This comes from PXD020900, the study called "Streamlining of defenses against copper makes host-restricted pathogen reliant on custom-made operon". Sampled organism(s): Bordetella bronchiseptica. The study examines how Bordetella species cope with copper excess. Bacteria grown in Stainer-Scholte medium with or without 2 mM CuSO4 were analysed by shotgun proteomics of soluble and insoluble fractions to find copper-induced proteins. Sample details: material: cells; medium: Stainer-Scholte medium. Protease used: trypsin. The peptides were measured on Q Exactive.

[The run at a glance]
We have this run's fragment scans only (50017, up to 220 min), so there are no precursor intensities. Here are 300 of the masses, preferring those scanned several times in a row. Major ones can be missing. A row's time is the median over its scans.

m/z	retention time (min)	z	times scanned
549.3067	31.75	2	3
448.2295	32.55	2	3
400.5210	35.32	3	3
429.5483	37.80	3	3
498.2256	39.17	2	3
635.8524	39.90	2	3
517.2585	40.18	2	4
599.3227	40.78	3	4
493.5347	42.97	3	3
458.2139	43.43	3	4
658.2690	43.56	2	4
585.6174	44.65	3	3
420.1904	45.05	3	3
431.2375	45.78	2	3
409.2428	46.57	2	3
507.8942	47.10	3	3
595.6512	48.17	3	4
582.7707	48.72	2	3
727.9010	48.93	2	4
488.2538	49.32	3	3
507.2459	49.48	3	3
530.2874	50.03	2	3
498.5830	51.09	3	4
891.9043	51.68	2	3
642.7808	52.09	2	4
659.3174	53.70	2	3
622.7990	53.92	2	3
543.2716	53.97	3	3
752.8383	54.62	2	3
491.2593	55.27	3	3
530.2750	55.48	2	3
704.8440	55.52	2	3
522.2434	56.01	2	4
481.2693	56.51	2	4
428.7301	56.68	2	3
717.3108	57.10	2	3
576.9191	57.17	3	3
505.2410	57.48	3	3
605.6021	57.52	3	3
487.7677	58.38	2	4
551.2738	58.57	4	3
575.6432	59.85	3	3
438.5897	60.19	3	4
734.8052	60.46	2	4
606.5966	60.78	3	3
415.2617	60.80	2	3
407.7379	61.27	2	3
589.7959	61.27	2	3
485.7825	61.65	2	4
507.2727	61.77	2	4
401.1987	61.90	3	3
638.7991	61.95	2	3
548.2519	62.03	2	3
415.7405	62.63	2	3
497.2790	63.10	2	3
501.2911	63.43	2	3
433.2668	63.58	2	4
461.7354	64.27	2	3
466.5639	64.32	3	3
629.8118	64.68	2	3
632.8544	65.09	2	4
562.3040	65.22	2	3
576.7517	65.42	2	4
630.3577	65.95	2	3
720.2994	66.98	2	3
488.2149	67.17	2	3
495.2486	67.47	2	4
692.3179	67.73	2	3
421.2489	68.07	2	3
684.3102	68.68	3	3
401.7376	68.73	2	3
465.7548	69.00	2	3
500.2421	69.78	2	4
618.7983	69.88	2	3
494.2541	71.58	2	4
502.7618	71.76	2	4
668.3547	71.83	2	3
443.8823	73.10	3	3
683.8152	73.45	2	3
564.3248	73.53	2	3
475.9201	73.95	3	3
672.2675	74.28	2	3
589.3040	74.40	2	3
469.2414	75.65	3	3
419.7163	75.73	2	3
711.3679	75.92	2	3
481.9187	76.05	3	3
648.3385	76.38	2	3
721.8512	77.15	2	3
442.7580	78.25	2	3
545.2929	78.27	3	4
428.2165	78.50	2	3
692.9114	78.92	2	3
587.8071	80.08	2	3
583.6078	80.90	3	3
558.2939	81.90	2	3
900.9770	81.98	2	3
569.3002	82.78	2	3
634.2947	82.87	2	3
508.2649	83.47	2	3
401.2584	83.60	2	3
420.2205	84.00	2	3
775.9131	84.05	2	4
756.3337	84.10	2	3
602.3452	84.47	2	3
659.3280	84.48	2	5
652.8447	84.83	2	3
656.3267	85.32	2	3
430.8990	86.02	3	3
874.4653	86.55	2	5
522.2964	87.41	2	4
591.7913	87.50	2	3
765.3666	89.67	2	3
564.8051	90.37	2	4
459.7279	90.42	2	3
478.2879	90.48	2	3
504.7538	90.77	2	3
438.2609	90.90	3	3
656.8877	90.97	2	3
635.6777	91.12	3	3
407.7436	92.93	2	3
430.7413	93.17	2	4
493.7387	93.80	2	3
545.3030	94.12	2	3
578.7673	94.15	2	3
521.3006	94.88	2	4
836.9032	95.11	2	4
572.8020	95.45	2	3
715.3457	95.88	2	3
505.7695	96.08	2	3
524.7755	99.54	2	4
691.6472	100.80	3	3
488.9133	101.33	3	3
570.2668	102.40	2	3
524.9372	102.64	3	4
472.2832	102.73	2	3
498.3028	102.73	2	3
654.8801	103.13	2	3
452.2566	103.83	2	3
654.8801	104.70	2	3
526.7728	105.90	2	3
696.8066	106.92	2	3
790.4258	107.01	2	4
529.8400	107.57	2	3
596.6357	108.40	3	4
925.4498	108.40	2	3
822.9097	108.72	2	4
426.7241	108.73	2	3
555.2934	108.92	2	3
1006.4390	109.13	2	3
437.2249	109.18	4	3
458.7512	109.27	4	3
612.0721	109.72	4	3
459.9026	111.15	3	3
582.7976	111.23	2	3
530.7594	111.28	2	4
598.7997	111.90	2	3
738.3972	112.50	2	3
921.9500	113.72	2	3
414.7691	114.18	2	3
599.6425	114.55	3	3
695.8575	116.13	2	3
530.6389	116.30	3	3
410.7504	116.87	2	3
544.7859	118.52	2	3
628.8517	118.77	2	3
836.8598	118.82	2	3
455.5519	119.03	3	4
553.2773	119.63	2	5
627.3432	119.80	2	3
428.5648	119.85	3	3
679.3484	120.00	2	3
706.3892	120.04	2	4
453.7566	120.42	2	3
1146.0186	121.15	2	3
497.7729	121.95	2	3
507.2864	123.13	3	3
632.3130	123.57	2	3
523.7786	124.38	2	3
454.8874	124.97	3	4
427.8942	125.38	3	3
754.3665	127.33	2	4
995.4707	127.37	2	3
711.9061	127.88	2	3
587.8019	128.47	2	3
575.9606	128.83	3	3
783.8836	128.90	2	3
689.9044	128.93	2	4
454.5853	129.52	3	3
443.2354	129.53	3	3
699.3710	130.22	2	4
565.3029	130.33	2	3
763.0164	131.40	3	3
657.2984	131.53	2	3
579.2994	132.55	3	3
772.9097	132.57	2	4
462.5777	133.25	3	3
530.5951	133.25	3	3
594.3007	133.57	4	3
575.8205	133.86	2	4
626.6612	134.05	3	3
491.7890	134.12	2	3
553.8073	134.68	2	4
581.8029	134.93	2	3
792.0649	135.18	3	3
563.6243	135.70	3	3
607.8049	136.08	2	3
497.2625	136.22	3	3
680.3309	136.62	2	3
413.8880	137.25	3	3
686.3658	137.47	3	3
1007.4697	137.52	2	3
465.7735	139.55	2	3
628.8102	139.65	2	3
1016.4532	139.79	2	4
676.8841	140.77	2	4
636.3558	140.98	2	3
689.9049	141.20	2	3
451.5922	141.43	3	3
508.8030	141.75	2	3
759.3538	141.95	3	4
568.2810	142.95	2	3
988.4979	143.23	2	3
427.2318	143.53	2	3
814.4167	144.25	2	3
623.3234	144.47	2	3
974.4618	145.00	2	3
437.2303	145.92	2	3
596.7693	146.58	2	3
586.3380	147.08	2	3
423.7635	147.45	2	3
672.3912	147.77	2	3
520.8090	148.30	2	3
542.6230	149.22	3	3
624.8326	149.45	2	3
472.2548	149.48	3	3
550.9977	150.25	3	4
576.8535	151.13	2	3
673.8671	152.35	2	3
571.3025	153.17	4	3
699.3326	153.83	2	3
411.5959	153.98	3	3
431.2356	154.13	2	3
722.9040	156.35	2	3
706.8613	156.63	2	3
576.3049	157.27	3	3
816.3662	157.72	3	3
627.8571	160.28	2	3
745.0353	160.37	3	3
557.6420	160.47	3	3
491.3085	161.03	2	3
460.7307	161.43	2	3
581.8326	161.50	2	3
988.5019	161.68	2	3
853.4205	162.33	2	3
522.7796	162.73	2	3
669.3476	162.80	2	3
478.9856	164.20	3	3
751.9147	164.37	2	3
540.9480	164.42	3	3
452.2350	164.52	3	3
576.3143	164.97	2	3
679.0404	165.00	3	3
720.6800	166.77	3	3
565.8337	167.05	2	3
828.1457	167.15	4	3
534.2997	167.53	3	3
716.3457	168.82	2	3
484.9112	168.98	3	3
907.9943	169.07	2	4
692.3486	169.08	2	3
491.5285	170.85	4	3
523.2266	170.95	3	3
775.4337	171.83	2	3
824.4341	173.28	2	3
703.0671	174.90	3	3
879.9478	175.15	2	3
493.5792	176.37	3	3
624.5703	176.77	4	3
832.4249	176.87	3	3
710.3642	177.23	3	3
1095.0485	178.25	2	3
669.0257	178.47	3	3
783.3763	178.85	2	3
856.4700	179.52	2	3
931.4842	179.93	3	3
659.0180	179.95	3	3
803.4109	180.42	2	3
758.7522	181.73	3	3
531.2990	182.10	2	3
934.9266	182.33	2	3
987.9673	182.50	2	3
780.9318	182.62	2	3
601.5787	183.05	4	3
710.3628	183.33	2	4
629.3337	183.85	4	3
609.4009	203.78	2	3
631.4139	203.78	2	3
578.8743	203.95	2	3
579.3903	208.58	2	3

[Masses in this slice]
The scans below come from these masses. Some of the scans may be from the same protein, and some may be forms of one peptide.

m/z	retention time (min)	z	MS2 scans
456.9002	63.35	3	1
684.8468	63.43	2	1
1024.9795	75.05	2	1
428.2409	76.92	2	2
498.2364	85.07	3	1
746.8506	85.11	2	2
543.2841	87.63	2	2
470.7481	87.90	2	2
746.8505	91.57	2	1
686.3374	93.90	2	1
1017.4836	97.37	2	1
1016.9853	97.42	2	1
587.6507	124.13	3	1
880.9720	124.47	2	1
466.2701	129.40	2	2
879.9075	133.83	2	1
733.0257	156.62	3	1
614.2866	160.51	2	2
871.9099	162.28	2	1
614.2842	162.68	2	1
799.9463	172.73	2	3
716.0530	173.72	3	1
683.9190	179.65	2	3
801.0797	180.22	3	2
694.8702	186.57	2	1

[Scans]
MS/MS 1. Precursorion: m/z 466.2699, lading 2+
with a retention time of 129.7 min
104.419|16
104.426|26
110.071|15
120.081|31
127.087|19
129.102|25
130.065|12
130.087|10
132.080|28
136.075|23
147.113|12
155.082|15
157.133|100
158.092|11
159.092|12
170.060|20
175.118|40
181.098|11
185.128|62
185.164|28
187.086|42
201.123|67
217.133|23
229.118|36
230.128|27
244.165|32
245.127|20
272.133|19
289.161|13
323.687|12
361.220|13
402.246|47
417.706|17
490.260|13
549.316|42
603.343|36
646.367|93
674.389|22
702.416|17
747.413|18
Fragment annotation: a2 at 157.133; y5 at 646.367; b2 at 185.128; y3 at 402.246; y4 at 549.316; y1 at 175.118; imm F at 120.081; internal PF-CO at 217.133; internal PF at 245.127; y2-NH3 at 272.133; y6 at 747.413; y2 at 289.161; y5++ at 323.687; y1-NH3 at 158.092
Candidate: ALTPFLNR
Probability correct: 0.99
Source protein: asparagine synthase (glutamine-hydrolyzing) (asnB_3, A0ABR4RGB7)

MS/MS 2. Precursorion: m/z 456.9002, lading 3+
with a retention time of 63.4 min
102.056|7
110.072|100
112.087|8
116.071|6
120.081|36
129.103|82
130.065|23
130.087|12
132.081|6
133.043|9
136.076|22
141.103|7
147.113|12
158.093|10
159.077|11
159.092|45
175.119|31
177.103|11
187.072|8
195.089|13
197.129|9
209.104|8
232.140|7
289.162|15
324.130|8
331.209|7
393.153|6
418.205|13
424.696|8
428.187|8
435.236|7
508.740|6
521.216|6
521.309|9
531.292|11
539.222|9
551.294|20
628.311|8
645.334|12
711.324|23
Fragment annotation: imm H at 110.072; y1 at 175.119; y6 at 711.324; imm Y at 136.076; y5 at 551.294; y1-NH3 at 158.093; a2 at 197.129; b5 at 521.309; imm C(cam) at 133.043; y7++ at 424.696; imm R-NH3 at 112.087; y3 at 331.209; y2 at 232.140; y9++ at 508.740
Candidate: (pyro)-QLKPAHC(cam)GYVGR
Probability correct: 0.99
Source protein: asparagine synthase (glutamine-hydrolyzing) (asnB_3, A0ABR4RGB7)
Probably co-isolated: HGESQWNLENR, charge 3, m/z 457.21; its peaks: b2 at 195.089; y2 at 289.162; b3 at 324.130; y3 at 418.205; y4 at 531.292; b5 at 539.222; y5 at 645.334

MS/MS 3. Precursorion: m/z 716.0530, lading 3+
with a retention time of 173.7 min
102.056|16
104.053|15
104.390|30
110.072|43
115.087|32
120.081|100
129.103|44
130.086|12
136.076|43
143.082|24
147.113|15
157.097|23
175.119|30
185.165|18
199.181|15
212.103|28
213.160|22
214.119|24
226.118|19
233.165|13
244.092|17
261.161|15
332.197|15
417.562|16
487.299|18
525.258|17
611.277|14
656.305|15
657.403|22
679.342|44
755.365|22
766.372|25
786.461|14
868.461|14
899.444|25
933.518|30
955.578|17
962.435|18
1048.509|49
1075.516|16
Fragment annotation: imm F at 120.081; imm H at 110.072; y9 at 933.518; y1 at 175.119; y7 at 657.403; y5 at 487.299; imm E at 102.056
Candidate: HLLHEVTSPQAFEGLALAGR
Probability correct: 0.90
Source protein: 3-isopropylmalate dehydratase large subunit (leuC, Q7WKH6)

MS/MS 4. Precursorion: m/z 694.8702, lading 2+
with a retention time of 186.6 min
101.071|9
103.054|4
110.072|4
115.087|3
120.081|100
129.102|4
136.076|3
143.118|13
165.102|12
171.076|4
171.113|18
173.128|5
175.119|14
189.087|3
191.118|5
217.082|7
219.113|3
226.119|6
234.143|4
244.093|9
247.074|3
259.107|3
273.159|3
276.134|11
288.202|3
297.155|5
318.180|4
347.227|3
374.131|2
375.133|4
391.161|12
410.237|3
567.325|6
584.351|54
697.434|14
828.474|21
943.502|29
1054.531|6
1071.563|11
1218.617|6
Fragment annotation: imm F at 120.081; y5 at 584.351; y8 at 943.502; y7 at 828.474; b2 at 171.113; y1 at 175.119; y6 at 697.434; a2 at 143.118; internal FQD at 391.161; y9 at 1071.563; internal FQ at 276.134; imm Q at 101.071; internal QD at 244.093; y5-NH3 at 567.325; y10 at 1218.617; internal PQ at 226.119; y9-NH3 at 1054.531; internal AF-CO at 191.118; internal PQA at 297.155; internal QDM at 375.133; b3 at 318.180; internal AF at 219.113; internal LPQA at 410.237; internal DM at 247.074; y2 at 288.202
Candidate: VAFQDMLPQAIR
Probability correct: 0.99
Source protein: asparagine synthase (glutamine-hydrolyzing) (asnB_3, A0ABR4RGB7)

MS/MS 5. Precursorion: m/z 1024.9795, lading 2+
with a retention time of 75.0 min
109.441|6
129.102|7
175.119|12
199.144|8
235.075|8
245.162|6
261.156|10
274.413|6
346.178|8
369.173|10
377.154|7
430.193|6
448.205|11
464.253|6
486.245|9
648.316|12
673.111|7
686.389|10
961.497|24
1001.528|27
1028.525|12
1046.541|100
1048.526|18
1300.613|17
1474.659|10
Fragment annotation: y13 at 1300.613; y2 at 261.156; b2 at 199.144; b3 at 346.178; y1-H2O at 129.102
Candidate: VVM(ox)SAASSPNDAGDQTGAINK
Probability correct: 0.90
Source protein: Beta-hydroxylase, aspartyl/asparaginyl family (L490_3255, A0ABR4RHB7)

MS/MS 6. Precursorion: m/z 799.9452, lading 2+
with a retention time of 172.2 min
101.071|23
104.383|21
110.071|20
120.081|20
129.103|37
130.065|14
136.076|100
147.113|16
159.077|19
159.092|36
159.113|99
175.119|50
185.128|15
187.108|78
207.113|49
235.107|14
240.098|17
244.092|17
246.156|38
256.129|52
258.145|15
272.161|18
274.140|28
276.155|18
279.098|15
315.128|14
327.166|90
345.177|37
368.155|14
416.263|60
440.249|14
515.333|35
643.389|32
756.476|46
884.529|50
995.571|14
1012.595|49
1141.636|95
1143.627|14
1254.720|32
Fragment annotation: a2 at 159.113; y10 at 1141.636; b4-H2O at 327.166; b2 at 187.108; y4 at 416.263; b3-H2O at 256.129; y1 at 175.119; y8 at 884.529; y9 at 1012.595; y7 at 756.476; y2 at 246.156; b4 at 345.177; y5 at 515.333; y6 at 643.389; y11 at 1254.720; b3 at 274.140; imm Q at 101.071; internal SA at 159.077; internal SAI at 272.161; internal VSA at 258.145; internal AI at 185.128; y9-NH3 at 995.571; b5-H2O at 440.249
Candidate: SVSAIEQQLQVGIAR
Probability correct: 0.99
Source protein: asparagine synthase (glutamine-hydrolyzing) (asnB_3, A0ABR4RGB7)

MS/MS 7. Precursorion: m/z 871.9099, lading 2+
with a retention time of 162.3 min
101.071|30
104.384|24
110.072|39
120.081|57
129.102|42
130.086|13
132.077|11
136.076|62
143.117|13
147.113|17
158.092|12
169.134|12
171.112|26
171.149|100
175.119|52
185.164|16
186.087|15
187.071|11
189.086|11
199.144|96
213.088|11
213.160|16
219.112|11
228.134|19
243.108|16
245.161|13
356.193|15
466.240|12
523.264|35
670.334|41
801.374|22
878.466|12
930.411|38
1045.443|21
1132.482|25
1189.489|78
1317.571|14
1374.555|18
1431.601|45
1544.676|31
Fragment annotation: a2 at 171.149; b2 at 199.144; y11 at 1189.489; imm Y at 136.076; imm F at 120.081; y1 at 175.119; y14 at 1431.601; y6 at 670.334; y8 at 930.411; y5 at 523.264; y15 at 1544.676; imm Q at 101.071; internal LG at 171.112; y10 at 1132.482; y7 at 801.374; y9 at 1045.443; internal LGG at 228.134; y13 at 1374.555; internal VL at 213.160; internal GGQ at 243.108; internal VL-CO at 185.164; internal GQ at 186.087; internal LGGQ at 356.193; y12 at 1317.571; internal LG-CO at 143.117; y4 at 466.240; y1-NH3 at 158.092
Candidate: VVLGGQGSDEMFGGYAR
Probability correct: 0.99
Source protein: asparagine synthase (glutamine-hydrolyzing) (asnB_3, A0ABR4RGB7)

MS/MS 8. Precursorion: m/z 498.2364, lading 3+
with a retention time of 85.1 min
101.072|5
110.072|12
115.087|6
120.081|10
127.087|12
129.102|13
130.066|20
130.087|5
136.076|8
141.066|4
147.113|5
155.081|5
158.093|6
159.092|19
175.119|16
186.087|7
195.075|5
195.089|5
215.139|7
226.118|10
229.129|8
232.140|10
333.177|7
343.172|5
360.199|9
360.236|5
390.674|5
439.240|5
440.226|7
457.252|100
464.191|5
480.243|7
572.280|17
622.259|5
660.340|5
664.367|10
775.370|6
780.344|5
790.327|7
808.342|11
Fragment annotation: y4 at 457.252; imm W at 159.092; y5 at 572.280; y1 at 175.119; imm H at 110.072; a2 at 127.087; b8 at 808.342; y2 at 232.140; internal PQ at 226.118; y3 at 360.199; y4++ at 229.129; y4-NH3 at 440.226; b8-H2O at 790.327; y1-NH3 at 158.093; internal GH at 195.089; imm Q at 101.072; y4-H2O at 439.240; b2 at 155.081; y3-NH3 at 343.172; b5 at 464.191; b7 at 622.259; a8 at 780.344
Candidate: GPDGHGTWIDPQGR
Probability correct: 0.99
Source protein: asparagine synthase (glutamine-hydrolyzing) (asnB_3, A0ABR4RGB7)
Probably co-isolated: GGAM(ox)ALFGEK, charge 2, m/z 498.75; its peaks: y1 at 147.113; b3 at 186.087; y3 at 333.177; y4 at 480.243; y6 at 664.367

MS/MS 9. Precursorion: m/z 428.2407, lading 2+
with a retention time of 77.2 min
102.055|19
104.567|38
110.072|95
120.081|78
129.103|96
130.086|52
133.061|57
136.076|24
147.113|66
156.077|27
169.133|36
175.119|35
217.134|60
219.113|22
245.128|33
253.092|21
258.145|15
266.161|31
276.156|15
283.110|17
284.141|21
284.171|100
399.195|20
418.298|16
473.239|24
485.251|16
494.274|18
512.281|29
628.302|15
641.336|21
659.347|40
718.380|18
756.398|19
Fragment annotation: y2 at 284.171; y1-H2O at 129.103; imm H at 110.072; imm F at 120.081; y1 at 147.113; internal PF-CO at 217.134; y1-NH3 at 130.086; y5 at 659.347; a2 at 169.133; internal PF at 245.128; y2-H2O at 266.161; y4 at 512.281; internal PFLD at 473.239; internal DH at 253.092; y5-H2O at 641.336; y3 at 399.195; y6 at 756.398; y4-H2O at 494.274
Candidate: VPFLDHK
Probability correct: 0.99
Source protein: asparagine synthase (glutamine-hydrolyzing) (asnB_3, A0ABR4RGB7)

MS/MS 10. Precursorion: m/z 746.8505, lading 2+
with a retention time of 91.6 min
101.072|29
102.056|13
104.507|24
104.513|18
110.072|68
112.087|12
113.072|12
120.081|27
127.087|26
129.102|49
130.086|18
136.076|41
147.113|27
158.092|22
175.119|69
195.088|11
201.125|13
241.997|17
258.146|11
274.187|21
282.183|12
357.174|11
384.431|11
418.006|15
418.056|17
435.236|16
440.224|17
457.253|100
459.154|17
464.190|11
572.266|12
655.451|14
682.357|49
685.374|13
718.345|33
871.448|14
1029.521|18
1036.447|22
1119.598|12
Same neutral mass as scan 8, at another charge, but 6 min later. Recurring here: that scan's b5, y1 and y4.
Fragment annotation: y4 at 457.253; y1 at 175.119; imm H at 110.072; y13++ at 718.345; imm Q at 101.072; a2 at 127.087; b10 at 1036.447; y1-NH3 at 158.092; y9 at 1029.521; y4-NH3 at 440.224; y7 at 871.448; y6 at 685.374; imm R-NH3 at 112.087; internal GH at 195.088; b5 at 464.190
Candidate: GPDGHGTWIDPQGR
Probability correct: 0.90
Source protein: asparagine synthase (glutamine-hydrolyzing) (asnB_3, A0ABR4RGB7)

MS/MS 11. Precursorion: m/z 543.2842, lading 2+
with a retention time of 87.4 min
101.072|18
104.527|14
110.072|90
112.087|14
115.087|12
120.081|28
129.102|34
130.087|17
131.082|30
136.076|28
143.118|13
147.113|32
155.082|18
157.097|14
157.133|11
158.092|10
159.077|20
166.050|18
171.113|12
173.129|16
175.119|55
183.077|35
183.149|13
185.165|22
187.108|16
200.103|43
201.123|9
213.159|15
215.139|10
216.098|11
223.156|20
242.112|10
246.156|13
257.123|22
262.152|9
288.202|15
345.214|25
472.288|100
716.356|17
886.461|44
Fragment annotation: y4 at 472.288; y1 at 175.119; y8 at 886.461; b2 at 200.103; b2-NH3 at 183.077; b3 at 257.123; imm Q at 101.072; y6 at 716.356; imm R-NH3 at 112.087; y1-NH3 at 158.092; y2 at 262.152
Candidate: AQGIEDPISR
Probability correct: 0.99
Source protein: 3-isopropylmalate dehydratase large subunit (leuC, Q7WKH6)

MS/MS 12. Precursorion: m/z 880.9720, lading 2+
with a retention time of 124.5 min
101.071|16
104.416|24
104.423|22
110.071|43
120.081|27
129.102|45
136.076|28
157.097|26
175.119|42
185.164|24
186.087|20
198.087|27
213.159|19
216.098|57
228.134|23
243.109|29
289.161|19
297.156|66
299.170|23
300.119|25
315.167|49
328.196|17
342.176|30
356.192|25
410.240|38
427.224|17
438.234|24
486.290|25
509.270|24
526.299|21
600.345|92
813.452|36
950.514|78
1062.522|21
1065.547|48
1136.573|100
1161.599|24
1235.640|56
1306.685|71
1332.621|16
Fragment annotation: y10 at 1136.573; y5 at 600.345; y8 at 950.514; y12 at 1306.685; y11 at 1235.640; y9 at 1065.547; a2 at 129.102; imm H at 110.071; y1 at 175.119; y7 at 813.452; b4 at 342.176; internal GAN at 243.109; b2 at 157.097; internal GANL at 356.192; b6-NH3 at 509.270; b5-NH3 at 438.234; b12 at 1161.599; internal ANL at 299.170; b3 at 228.134; b6 at 526.299; b11 at 1062.522; internal AN at 186.087; y2 at 289.161
Candidate: VGANLAVADHNVPTLNR
Probability correct: 0.99
Source protein: 3-isopropylmalate dehydratase large subunit (leuC, Q7WKH6)

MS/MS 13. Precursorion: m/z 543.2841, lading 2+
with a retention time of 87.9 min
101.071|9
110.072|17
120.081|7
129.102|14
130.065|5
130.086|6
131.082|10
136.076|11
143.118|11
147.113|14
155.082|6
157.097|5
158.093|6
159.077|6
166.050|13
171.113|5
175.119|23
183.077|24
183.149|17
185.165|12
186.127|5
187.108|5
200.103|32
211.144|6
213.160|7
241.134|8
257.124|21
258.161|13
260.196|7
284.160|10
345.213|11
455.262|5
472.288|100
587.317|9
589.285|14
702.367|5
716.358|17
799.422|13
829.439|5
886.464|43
Same precursor as scan 11. The peaks in common include that scan's b2, b3, y1, y4, y6 and y8.
Fragment annotation: y4 at 472.288; y8 at 886.464; b2 at 200.103; b2-NH3 at 183.077; y1 at 175.119; b3 at 257.124; y6 at 716.358; internal PI-CO at 183.149; internal GI-CO at 143.118; y5 at 587.317; imm Q at 101.071; y1-NH3 at 158.093; internal PI at 211.144; internal GI at 171.113; y7 at 829.439; y4-NH3 at 455.262
Candidate: AQGIEDPISR
Probability correct: 0.99
Source protein: 3-isopropylmalate dehydratase large subunit (leuC, Q7WKH6)

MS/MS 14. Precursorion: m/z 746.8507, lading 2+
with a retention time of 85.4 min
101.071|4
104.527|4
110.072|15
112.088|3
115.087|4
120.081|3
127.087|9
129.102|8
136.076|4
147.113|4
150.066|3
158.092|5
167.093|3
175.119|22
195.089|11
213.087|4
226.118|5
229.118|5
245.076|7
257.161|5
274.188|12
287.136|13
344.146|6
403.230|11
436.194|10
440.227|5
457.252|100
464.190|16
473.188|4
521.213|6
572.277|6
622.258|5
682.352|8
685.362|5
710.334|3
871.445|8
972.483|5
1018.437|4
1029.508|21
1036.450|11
The same precursor as scan 10, but 6 min earlier. Shared peaks include that scan's b5, b10, y1, y4, y6, y7 and y9.
Fragment annotation: y4 at 457.252; y1 at 175.119; y9 at 1029.508; b5 at 464.190; imm H at 110.072; b10 at 1036.450; internal GH at 195.089; a5 at 436.194; a2 at 127.087; y7 at 871.445; b6 at 521.213; y5 at 572.277; y8 at 972.483; y1-NH3 at 158.092; b7 at 622.258; internal ID at 229.118; y6 at 685.362; internal PQ at 226.118; y4-NH3 at 440.227; b10-H2O at 1018.437; internal PD at 213.087; imm Q at 101.071; imm R-NH3 at 112.088; internal GH-CO at 167.093
Candidate: GPDGHGTWIDPQGR
Probability correct: 0.99
Source protein: asparagine synthase (glutamine-hydrolyzing) (asnB_3, A0ABR4RGB7)

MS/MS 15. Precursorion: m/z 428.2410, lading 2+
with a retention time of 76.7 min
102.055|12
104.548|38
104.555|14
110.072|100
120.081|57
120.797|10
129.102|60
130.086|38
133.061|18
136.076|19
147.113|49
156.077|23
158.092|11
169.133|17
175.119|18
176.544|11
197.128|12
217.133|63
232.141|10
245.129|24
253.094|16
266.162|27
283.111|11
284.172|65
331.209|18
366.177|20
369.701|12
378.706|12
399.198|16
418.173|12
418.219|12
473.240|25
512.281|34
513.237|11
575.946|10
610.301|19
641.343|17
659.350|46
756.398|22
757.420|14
Same precursor as scan 9. The peaks in common include scan 9's y1, y2, y3, y4, y5 and y6.
Fragment annotation: imm H at 110.072; y2 at 284.172; internal PF-CO at 217.133; y1-H2O at 129.102; imm F at 120.081; y1 at 147.113; y5 at 659.350; y1-NH3 at 130.086; y4 at 512.281; y2-H2O at 266.162; internal PFLD at 473.240; internal PF at 245.129; y6 at 756.398; internal LDH at 366.177; internal PFLDH at 610.301; y5-H2O at 641.343; a2 at 169.133; y3 at 399.198; internal DH at 253.094; y6++ at 378.706; y6-H2O++ at 369.701; b2 at 197.128
Candidate: VPFLDHK
Probability correct: 0.99
Source protein: asparagine synthase (glutamine-hydrolyzing) (asnB_3, A0ABR4RGB7)

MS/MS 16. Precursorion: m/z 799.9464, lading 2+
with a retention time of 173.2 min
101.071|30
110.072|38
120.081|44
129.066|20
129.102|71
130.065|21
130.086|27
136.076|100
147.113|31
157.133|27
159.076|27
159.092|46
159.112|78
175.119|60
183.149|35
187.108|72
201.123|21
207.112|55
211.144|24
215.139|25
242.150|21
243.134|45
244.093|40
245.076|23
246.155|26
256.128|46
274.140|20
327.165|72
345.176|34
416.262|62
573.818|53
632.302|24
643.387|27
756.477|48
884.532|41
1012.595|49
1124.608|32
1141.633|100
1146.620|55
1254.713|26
The same precursor as scan 6. The peaks in common include that scan's y2, y4, y6, y7, y8, y9, y10 and y11.
Fragment annotation: y10 at 1141.633; a2 at 159.112; b2 at 187.108; b4-H2O at 327.165; y4 at 416.262; y1 at 175.119; y9 at 1012.595; y7 at 756.477; b3-H2O at 256.128; internal IE at 243.134; y8 at 884.532; b4 at 345.176; y10-NH3 at 1124.608; imm Q at 101.071; y6 at 643.387; internal SA at 159.076; y2 at 246.155; y11 at 1254.713; internal IE-CO at 215.139; internal QL at 242.150; b3 at 274.140
Candidate: SVSAIEQQLQVGIAR
Probability correct: 0.99
Source protein: asparagine synthase (glutamine-hydrolyzing) (asnB_3, A0ABR4RGB7)

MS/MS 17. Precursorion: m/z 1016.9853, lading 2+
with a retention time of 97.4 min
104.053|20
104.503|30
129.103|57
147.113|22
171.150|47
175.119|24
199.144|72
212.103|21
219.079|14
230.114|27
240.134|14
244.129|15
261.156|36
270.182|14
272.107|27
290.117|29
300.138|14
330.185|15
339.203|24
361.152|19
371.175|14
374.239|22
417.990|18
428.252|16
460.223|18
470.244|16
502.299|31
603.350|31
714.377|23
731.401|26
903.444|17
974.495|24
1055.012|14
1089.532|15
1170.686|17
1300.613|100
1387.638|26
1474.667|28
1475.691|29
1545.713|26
Compared with scan 5, this peptide measures about 15.99 Da lighter. The peaks in common include that scan's b2, y2 and y13. Moved by the same mass: scan 5's b3 to 330.185.
Fragment annotation: y13 at 1300.613; b2 at 199.144; y1-H2O at 129.103; a2 at 171.150; y2 at 261.156; y6 at 603.350; y5 at 502.299; internal MSA at 290.117; y15 at 1474.667; internal QT at 230.114; internal MSA-H2O at 272.107; y16 at 1545.713; y7 at 731.401; y14 at 1387.638; y10 at 974.495; y7-NH3 at 714.377; y3 at 374.239; y1 at 147.113; internal PN at 212.103; imm M at 104.053; internal MSAA at 361.152; y9 at 903.444; y4-NH3 at 428.252; b5-H2O at 470.244; b3 at 330.185; y2-NH3 at 244.129; y11 at 1089.532; internal MS at 219.079
Candidate: VVMSAASSPNDAGDQTGAINK
Probability correct: 0.99
Source protein: Beta-hydroxylase, aspartyl/asparaginyl family (L490_3255, A0ABR4RHB7)

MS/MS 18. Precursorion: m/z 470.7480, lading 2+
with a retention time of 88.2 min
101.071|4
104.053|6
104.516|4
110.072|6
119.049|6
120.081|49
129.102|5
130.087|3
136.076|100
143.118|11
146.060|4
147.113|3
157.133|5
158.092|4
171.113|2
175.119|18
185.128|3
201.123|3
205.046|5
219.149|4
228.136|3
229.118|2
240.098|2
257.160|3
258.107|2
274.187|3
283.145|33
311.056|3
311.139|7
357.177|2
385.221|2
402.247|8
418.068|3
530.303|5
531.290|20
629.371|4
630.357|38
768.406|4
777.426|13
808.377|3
Fragment annotation: imm Y at 136.076; imm F at 120.081; y5 at 630.357; a2 at 283.145; y4 at 531.290; y1 at 175.119; y6 at 777.426; y3 at 402.247; b2 at 311.139; y1-NH3 at 158.092; imm Q at 101.071; y2-NH3 at 257.160; internal QV at 228.136; y2 at 274.187; internal VE-CO at 201.123; y3-NH3 at 385.221; internal EQ at 258.107; internal EQ-H2O at 240.098; internal VE at 229.118; internal VEQ at 357.177
Candidate: YFVEQVR
Probability correct: 0.99
Source protein: asparagine synthase (glutamine-hydrolyzing) (asnB_3, A0ABR4RGB7)

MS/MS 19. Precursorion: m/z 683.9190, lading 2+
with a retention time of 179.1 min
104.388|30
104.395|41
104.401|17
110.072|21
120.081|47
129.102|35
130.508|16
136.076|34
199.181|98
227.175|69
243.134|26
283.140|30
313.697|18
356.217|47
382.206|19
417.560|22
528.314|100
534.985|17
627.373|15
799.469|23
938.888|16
Fragment annotation: y5 at 528.314; a2 at 199.181; b2 at 227.175; b3 at 356.217; y1-H2O at 129.102; internal PAN at 283.140; internal IE at 243.134; y8 at 799.469; internal VPAN at 382.206; y6 at 627.373
Candidate: LIELVATVPANVK
Probability correct: 0.90
Source protein: asparagine synthase (glutamine-hydrolyzing) (asnB_3, A0ABR4RGB7)

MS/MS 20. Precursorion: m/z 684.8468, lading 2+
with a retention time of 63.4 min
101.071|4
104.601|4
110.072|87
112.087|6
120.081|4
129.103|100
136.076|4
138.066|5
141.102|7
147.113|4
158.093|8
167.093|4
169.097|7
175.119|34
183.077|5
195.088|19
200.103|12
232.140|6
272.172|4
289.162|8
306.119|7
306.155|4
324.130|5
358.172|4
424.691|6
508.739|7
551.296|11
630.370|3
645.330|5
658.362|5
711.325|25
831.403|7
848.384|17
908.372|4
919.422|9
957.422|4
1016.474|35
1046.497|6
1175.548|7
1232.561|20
The same neutral mass as scan 2, at another charge and at about the same time. The peaks in common include scan 2's y1, y2, y5, y6, y7++ and y9++.
Fragment annotation: imm H at 110.072; y9 at 1016.474; y1 at 175.119; y6 at 711.325; y7 at 848.384; y5 at 551.296; y8 at 919.422; y1-NH3 at 158.093; internal PA at 169.097; internal PA-CO at 141.102; y9++ at 508.739; y2 at 232.140; y7++ at 424.691; imm R-NH3 at 112.087; b6 at 658.362; imm Y at 136.076; internal PAH at 306.155; imm Q at 101.071; a6 at 630.370
Candidate: (pyro)-QLKPAHC(cam)GYVGR
Probability correct: 0.99
Source protein: asparagine synthase (glutamine-hydrolyzing) (asnB_3, A0ABR4RGB7)
Probably co-isolated: HGESQWNLENR, charge 2, m/z 685.32; its peaks: b2 at 195.088; y2 at 289.162; b3 at 324.130; y5 at 645.330; y8 at 1046.497; y9 at 1175.548; y10 at 1232.561

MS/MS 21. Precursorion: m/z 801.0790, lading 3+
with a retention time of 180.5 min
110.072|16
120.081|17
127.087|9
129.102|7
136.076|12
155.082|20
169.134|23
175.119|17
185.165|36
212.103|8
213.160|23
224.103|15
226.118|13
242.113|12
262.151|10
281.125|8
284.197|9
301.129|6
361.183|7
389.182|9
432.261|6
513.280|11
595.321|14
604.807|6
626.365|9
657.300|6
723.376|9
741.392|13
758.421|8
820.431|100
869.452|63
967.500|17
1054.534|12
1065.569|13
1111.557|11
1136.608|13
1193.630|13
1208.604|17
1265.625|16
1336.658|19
Fragment annotation: y7 at 820.431; b7 at 869.452; a2 at 185.165; b2 at 213.160; internal GP at 155.082; y13 at 1336.658; y11 at 1208.604; y1 at 175.119; y8 at 967.500; imm F at 120.081; imm H at 110.072; y12 at 1265.625; internal PGS-H2O at 224.103; y5 at 595.321; b9 at 1065.569; b6 at 741.392; b11 at 1193.630; internal QP at 226.118; b10 at 1136.608; imm Y at 136.076; internal PGS at 242.113; y9 at 1054.534; y10 at 1111.557; b4 at 513.280; y2 at 262.151; b5 at 626.365; y6 at 723.376; internal GP-CO at 127.087; internal PQY at 389.182; internal GPG at 212.103; internal YH at 301.129; y11++ at 604.807
Candidate: VIYHLDQPVAGPGSFPQYAVSR
Probability correct: 0.99
Source protein: asparagine synthase (glutamine-hydrolyzing) (asnB_3, A0ABR4RGB7)

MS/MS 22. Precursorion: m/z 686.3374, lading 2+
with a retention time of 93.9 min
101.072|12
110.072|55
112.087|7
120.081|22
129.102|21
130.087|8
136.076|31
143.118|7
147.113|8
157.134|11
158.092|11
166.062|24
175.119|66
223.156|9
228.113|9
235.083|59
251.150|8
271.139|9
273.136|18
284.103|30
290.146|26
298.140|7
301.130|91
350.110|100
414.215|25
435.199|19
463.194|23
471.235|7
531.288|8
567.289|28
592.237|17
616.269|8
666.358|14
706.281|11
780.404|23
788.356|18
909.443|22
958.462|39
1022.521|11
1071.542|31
Fragment annotation: b2 at 301.130; y1 at 175.119; imm H at 110.072; y9 at 958.462; y10 at 1071.542; imm Y at 136.076; y2 at 290.146; b3 at 414.215; y7 at 788.356; a2 at 273.136; y1-NH3 at 158.092; internal HL-CO at 223.156; internal HL at 251.150; y5 at 616.269; imm R-NH3 at 112.087; b4 at 471.235
Candidate: YHLGLATPNDDR
Probability correct: 0.99
Source protein: Beta-hydroxylase, aspartyl/asparaginyl family (L490_3255, A0ABR4RHB7)

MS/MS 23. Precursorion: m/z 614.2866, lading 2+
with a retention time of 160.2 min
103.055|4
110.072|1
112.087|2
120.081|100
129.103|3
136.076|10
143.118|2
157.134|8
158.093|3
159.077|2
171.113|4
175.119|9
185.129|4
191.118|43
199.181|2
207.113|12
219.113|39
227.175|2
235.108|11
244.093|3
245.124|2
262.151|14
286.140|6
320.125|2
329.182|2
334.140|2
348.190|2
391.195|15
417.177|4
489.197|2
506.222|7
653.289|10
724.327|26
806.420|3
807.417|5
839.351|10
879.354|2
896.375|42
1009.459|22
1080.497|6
Fragment annotation: imm F at 120.081; a2 at 191.118; y8 at 896.375; b2 at 219.113; y6 at 724.327; y9 at 1009.459; y3 at 391.195; y2 at 262.151; y5 at 653.289; y7 at 839.351; y1 at 175.119; internal AL-CO at 157.134; y4 at 506.222; internal LGD at 286.140; y10 at 1080.497; internal LG at 171.113; internal AL at 185.129; y1-NH3 at 158.093; internal GDA at 244.093; y2-NH3 at 245.124; internal LG-CO at 143.118; y4-NH3 at 489.197; y8-NH3 at 879.354; internal DAF at 334.140; imm R-NH3 at 112.087
Candidate: FALGDAFDESR
Probability correct: 0.99
Source protein: asparagine synthase (glutamine-hydrolyzing) (asnB_3, A0ABR4RGB7)

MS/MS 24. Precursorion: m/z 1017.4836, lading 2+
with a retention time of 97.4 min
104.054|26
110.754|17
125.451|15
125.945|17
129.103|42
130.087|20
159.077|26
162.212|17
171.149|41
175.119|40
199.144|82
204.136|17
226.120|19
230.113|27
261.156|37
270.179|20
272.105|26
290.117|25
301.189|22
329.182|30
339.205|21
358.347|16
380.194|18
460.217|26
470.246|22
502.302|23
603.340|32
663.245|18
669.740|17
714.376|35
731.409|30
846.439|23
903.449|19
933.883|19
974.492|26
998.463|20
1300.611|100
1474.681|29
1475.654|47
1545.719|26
Fragment annotation: y13 at 1300.611; b2 at 199.144; y1-H2O at 129.103; a2 at 171.149; y2 at 261.156; y7-NH3 at 714.376; y6 at 603.340; y7 at 731.409; y15 at 1474.681; internal QT at 230.113; internal MSA-H2O at 272.105; imm M at 104.054; internal SA at 159.077; y10 at 974.492; y16 at 1545.719; internal MSA at 290.117; y5 at 502.302; y8 at 846.439; b5-H2O at 470.246; y1-NH3 at 130.087; y9 at 903.449
Candidate: VVMSAASSPNDAGDQTGAINK via the M+1 peak
Probability correct: 0.99
Source protein: Beta-hydroxylase, aspartyl/asparaginyl family (L490_3255, A0ABR4RHB7)

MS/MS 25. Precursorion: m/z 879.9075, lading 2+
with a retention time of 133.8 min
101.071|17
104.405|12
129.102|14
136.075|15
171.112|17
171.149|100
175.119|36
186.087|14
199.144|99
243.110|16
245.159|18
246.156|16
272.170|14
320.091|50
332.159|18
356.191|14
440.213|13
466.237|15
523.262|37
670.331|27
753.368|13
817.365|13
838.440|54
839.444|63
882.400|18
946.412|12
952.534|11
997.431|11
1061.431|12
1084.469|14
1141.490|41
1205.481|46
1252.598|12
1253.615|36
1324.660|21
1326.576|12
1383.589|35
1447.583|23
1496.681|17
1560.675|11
Against scan 7, this peptide measures about 16.00 Da heavier. Recurring here: that scan's b2, y1, y4, y5 and y6. Moved by the same mass: scan 7's y7 to 817.365, y8 to 946.412, y9 to 1061.431, y11 to 1205.481, y14 to 1447.583.
Fragment annotation: a2 at 171.149; b2 at 199.144; y11 at 1205.481; y11-CH4SO at 1141.490; y5 at 523.262; y1 at 175.119; y14-CH4SO at 1383.589; y6 at 670.331; y14 at 1447.583; y15-CH4SO at 1496.681; internal LG at 171.112; imm Q at 101.071; y2 at 246.156; internal GGQ at 243.110; y4 at 466.237; imm Y at 136.075; internal GQ at 186.087; internal LGGQ at 356.191; y10-CH4SO at 1084.469; y7 at 817.365; y7-CH4SO at 753.368; y13-CH4SO at 1326.576; y9 at 1061.431; y8 at 946.412; y9-CH4SO at 997.431; y15 at 1560.675
Candidate: VVLGGQGSDEM(ox)FGGYAR
Probability correct: 0.99
Source protein: asparagine synthase (glutamine-hydrolyzing) (asnB_3, A0ABR4RGB7)

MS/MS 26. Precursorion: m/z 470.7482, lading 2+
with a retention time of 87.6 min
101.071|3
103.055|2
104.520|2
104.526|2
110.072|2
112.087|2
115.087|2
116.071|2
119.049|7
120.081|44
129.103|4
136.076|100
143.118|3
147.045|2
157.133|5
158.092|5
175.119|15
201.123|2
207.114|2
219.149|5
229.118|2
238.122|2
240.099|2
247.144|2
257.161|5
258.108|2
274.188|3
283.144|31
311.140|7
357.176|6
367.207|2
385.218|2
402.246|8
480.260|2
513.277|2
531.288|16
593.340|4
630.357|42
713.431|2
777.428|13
Same precursor as scan 18. Recurring here: scan 18's b2, y1, y2, y3, y4, y5 and y6.
Fragment annotation: imm Y at 136.076; imm F at 120.081; y5 at 630.357; a2 at 283.144; y4 at 531.288; y1 at 175.119; y6 at 777.428; y3 at 402.246; b2 at 311.140; internal VEQ at 357.176; internal FV-CO at 219.149; y1-NH3 at 158.092; y2-NH3 at 257.161; imm Q at 101.071; y2 at 274.188; y3-NH3 at 385.218; internal EQ-H2O at 240.099; internal EQ at 258.108; internal VE-CO at 201.123; y4-H2O at 513.277; internal VE at 229.118; imm R-NH3 at 112.087; internal FV at 247.144
Candidate: YFVEQVR
Probability correct: 0.99
Source protein: asparagine synthase (glutamine-hydrolyzing) (asnB_3, A0ABR4RGB7)

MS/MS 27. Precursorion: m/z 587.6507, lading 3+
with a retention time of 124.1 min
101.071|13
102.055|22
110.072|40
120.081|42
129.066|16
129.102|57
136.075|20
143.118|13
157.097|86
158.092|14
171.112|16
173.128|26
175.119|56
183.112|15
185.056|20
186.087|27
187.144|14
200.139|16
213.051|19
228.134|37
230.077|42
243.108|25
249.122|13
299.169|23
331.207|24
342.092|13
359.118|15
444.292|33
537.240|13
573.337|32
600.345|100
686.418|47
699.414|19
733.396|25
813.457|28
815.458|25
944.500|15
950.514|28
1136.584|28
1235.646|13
Same neutral mass as scan 12, in a different charge state and at about the same time. Recurring here: that scan's b2, b3, y1, y5, y7, y8, y10 and y11.
Fragment annotation: y5 at 600.345; b2 at 157.097; a2 at 129.102; y1 at 175.119; imm H at 110.072; b3 at 228.134; y7 at 813.457; y10 at 1136.584; y8 at 950.514; internal AN at 186.087; internal GAN at 243.108; internal ANL at 299.169; y6 at 699.414; internal GA at 129.066; a3 at 200.139; internal AV at 171.112; y1-NH3 at 158.092; internal GA-CO at 101.071; internal AV-CO at 143.118; y11 at 1235.646
Candidate: VGANLAVADHNVPTLNR
Probability correct: 0.99
Source protein: 3-isopropylmalate dehydratase large subunit (leuC, Q7WKH6)

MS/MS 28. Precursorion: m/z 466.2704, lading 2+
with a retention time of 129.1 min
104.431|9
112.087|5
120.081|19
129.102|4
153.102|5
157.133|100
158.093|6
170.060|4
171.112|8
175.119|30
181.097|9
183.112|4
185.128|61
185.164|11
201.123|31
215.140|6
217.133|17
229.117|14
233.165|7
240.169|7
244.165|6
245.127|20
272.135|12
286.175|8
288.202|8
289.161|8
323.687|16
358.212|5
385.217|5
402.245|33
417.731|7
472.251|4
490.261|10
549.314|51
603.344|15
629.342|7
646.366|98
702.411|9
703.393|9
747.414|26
Same precursor as scan 1. Shared peaks include that scan's b2, y1, y2, y3, y4, y5, y5++ and y6.
Fragment annotation: a2 at 157.133; y5 at 646.366; b2 at 185.128; y4 at 549.314; y3 at 402.245; y1 at 175.119; y6 at 747.414; internal PF at 245.127; imm F at 120.081; internal PF-CO at 217.133; y5++ at 323.687; y2-NH3 at 272.135; y2 at 289.161; b3 at 286.175; y5-NH3 at 629.342; internal LT at 215.140; y1-NH3 at 158.093; y3-NH3 at 385.217; imm R-NH3 at 112.087; internal PFL at 358.212; internal PFLN at 472.251
Candidate: ALTPFLNR
Probability correct: 0.99
Source protein: asparagine synthase (glutamine-hydrolyzing) (asnB_3, A0ABR4RGB7)

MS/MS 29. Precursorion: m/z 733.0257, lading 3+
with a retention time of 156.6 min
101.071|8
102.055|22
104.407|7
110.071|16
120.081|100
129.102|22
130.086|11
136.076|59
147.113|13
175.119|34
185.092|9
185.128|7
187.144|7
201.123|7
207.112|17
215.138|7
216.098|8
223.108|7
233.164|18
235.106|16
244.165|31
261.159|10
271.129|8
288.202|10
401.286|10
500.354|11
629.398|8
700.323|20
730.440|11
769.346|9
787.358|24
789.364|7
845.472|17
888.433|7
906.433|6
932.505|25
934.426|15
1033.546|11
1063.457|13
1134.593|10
Fragment annotation: imm F at 120.081; y1 at 175.119; y8 at 932.505; b7 at 787.358; imm E at 102.055; b6 at 700.323; internal SF-CO at 207.112; y7 at 845.472; internal SF at 235.106; b8 at 934.426; b9 at 1063.457; y6 at 730.440; y4 at 500.354; y9 at 1033.546; y2 at 288.202; y10 at 1134.593; y3 at 401.286; b7-H2O at 769.346; y5 at 629.398; a8 at 906.433
Candidate: RELGEDSFETTSDTEVILR
Probability correct: 0.99
Source protein: asparagine synthase (glutamine-hydrolyzing) (asnB_3, A0ABR4RGB7)

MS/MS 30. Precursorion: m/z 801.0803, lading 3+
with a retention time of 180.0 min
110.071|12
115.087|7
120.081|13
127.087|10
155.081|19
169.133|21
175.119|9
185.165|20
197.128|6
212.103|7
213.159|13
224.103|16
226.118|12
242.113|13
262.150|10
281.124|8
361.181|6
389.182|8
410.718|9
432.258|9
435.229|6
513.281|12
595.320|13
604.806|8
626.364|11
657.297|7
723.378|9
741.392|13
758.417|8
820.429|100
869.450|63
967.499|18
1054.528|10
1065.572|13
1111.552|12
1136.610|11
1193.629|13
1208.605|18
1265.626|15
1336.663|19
The same precursor as scan 21. Shared peaks include scan 21's y7, y8, y9, y10, y11, y11++, y12 and y13.
Fragment annotation: y7 at 820.429; b7 at 869.450; internal PV-CO at 169.133; a2 at 185.165; internal GP at 155.081; y13 at 1336.663; y8 at 967.499; y11 at 1208.605; internal PGS-H2O at 224.103; y12 at 1265.626; b2 at 213.159; y5 at 595.320; imm F at 120.081; b9 at 1065.572; b11 at 1193.629; internal PGS at 242.113; b6 at 741.392; internal QP at 226.118; imm H at 110.071; b4 at 513.281; y10 at 1111.552; b5 at 626.364; b10 at 1136.610; y9 at 1054.528; internal GP-CO at 127.087; y2 at 262.150; y1 at 175.119; y6 at 723.378; y7++ at 410.718; y4 at 432.258; y11++ at 604.806; internal PQY at 389.182; internal GPG at 212.103; b7++ at 435.229; internal PV at 197.128
Candidate: VIYHLDQPVAGPGSFPQYAVSR
Probability correct: 0.99
Source protein: asparagine synthase (glutamine-hydrolyzing) (asnB_3, A0ABR4RGB7)

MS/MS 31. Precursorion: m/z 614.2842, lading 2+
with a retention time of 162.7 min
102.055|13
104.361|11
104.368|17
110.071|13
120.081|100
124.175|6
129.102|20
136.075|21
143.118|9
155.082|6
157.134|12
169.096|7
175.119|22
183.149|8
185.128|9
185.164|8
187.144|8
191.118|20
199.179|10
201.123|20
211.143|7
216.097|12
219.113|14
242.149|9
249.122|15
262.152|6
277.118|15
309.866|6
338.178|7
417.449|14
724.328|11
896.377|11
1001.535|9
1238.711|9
The same precursor as scan 23, but 2 min later. The peaks in common include scan 23's b2, y1, y2, y6 and y8.
Fragment annotation: imm F at 120.081; y1 at 175.119; a2 at 191.118; b2 at 219.113; imm E at 102.055; y6 at 724.328; y8 at 896.377; internal ALG at 242.149; y2 at 262.152
Candidate: FALGDAFDESR
Probability correct: 0.99
Source protein: asparagine synthase (glutamine-hydrolyzing) (asnB_3, A0ABR4RGB7)

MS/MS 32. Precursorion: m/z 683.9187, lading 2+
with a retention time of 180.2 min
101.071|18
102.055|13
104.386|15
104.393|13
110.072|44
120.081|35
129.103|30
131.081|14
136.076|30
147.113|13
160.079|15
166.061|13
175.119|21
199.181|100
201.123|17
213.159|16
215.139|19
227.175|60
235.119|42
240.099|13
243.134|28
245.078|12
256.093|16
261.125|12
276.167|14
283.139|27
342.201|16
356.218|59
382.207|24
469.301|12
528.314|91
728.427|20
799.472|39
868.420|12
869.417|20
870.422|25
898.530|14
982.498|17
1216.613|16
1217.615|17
Same precursor as scan 19. Recurring here: that scan's b2, b3, y5 and y8.
Fragment annotation: a2 at 199.181; y5 at 528.314; b2 at 227.175; b3 at 356.218; y8 at 799.472; y1-H2O at 129.103; internal PAN at 283.139; internal VPAN at 382.207; y7 at 728.427; internal ELV at 342.201; y9 at 898.530; imm E at 102.055; y1 at 147.113; b4 at 469.301
Candidate: LIELVATVPANVK
Probability correct: 0.99
Source protein: asparagine synthase (glutamine-hydrolyzing) (asnB_3, A0ABR4RGB7)

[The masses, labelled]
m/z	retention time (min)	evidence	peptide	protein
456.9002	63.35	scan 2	(pyro)-QLKPAHC(cam)GYVGR	asparagine synthase (glutamine-hydrolyzing) (A0ABR4RGB7)
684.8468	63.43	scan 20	(pyro)-QLKPAHC(cam)GYVGR	asparagine synthase (glutamine-hydrolyzing) (A0ABR4RGB7)
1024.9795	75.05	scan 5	VVM(ox)SAASSPNDAGDQTGAINK	Beta-hydroxylase, aspartyl/asparaginyl family (A0ABR4RHB7)
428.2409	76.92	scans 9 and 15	VPFLDHK	asparagine synthase (glutamine-hydrolyzing) (A0ABR4RGB7)
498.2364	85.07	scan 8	GPDGHGTWIDPQGR	asparagine synthase (glutamine-hydrolyzing) (A0ABR4RGB7)
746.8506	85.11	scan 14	GPDGHGTWIDPQGR	asparagine synthase (glutamine-hydrolyzing) (A0ABR4RGB7)
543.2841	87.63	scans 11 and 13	AQGIEDPISR	leuC
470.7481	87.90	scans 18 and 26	YFVEQVR	asparagine synthase (glutamine-hydrolyzing) (A0ABR4RGB7)
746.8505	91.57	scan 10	GPDGHGTWIDPQGR	asparagine synthase (glutamine-hydrolyzing) (A0ABR4RGB7)
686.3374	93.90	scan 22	YHLGLATPNDDR	Beta-hydroxylase, aspartyl/asparaginyl family (A0ABR4RHB7)
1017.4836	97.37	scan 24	VVMSAASSPNDAGDQTGAINK via the M+1 peak	Beta-hydroxylase, aspartyl/asparaginyl family (A0ABR4RHB7)
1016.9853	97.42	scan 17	VVMSAASSPNDAGDQTGAINK	Beta-hydroxylase, aspartyl/asparaginyl family (A0ABR4RHB7)
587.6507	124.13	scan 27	VGANLAVADHNVPTLNR	leuC
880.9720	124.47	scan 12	VGANLAVADHNVPTLNR	leuC
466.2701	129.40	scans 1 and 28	ALTPFLNR	asparagine synthase (glutamine-hydrolyzing) (A0ABR4RGB7)
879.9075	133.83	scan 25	VVLGGQGSDEM(ox)FGGYAR	asparagine synthase (glutamine-hydrolyzing) (A0ABR4RGB7)
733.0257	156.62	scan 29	RELGEDSFETTSDTEVILR	asparagine synthase (glutamine-hydrolyzing) (A0ABR4RGB7)
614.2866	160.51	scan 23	FALGDAFDESR	asparagine synthase (glutamine-hydrolyzing) (A0ABR4RGB7)
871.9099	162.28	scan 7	VVLGGQGSDEMFGGYAR	asparagine synthase (glutamine-hydrolyzing) (A0ABR4RGB7)
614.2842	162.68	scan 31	FALGDAFDESR	asparagine synthase (glutamine-hydrolyzing) (A0ABR4RGB7)
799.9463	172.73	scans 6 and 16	SVSAIEQQLQVGIAR	asparagine synthase (glutamine-hydrolyzing) (A0ABR4RGB7)
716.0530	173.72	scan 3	HLLHEVTSPQAFEGLALAGR	leuC
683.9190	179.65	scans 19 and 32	LIELVATVPANVK	asparagine synthase (glutamine-hydrolyzing) (A0ABR4RGB7)
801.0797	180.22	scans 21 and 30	VIYHLDQPVAGPGSFPQYAVSR	asparagine synthase (glutamine-hydrolyzing) (A0ABR4RGB7)
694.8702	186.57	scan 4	VAFQDMLPQAIR	asparagine synthase (glutamine-hydrolyzing) (A0ABR4RGB7)

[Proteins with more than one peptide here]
- Scans 1, 2, 4, 6, 7, 8, 9, 10, 14, 15, 16, 18, 19, 20, 21, 23, 25, 26, 28, 29, 30, 31 and 32: 12 peptides of asparagine synthase (glutamine-hydrolyzing) (asnB_3, A0ABR4RGB7). These scans cover residues 14-28, 33-46, 88-106, 164-171, 200-211, 235-241, 291-301, 331-352, 360-376, 512-531 and 543-554 of its 636 residues.
- Scans 3, 11, 12, 13 and 27: 3 peptides of 3-isopropylmalate dehydratase large subunit (leuC, Q7WKH6). These scans cover residues 30-49 and 54-80 of its 467 residues.
- Scans 5, 17, 22 and 24: 2 peptides of Beta-hydroxylase, aspartyl/asparaginyl family (L490_3255, A0ABR4RHB7). These scans cover residues 174-185 and 247-267 of its 308 residues.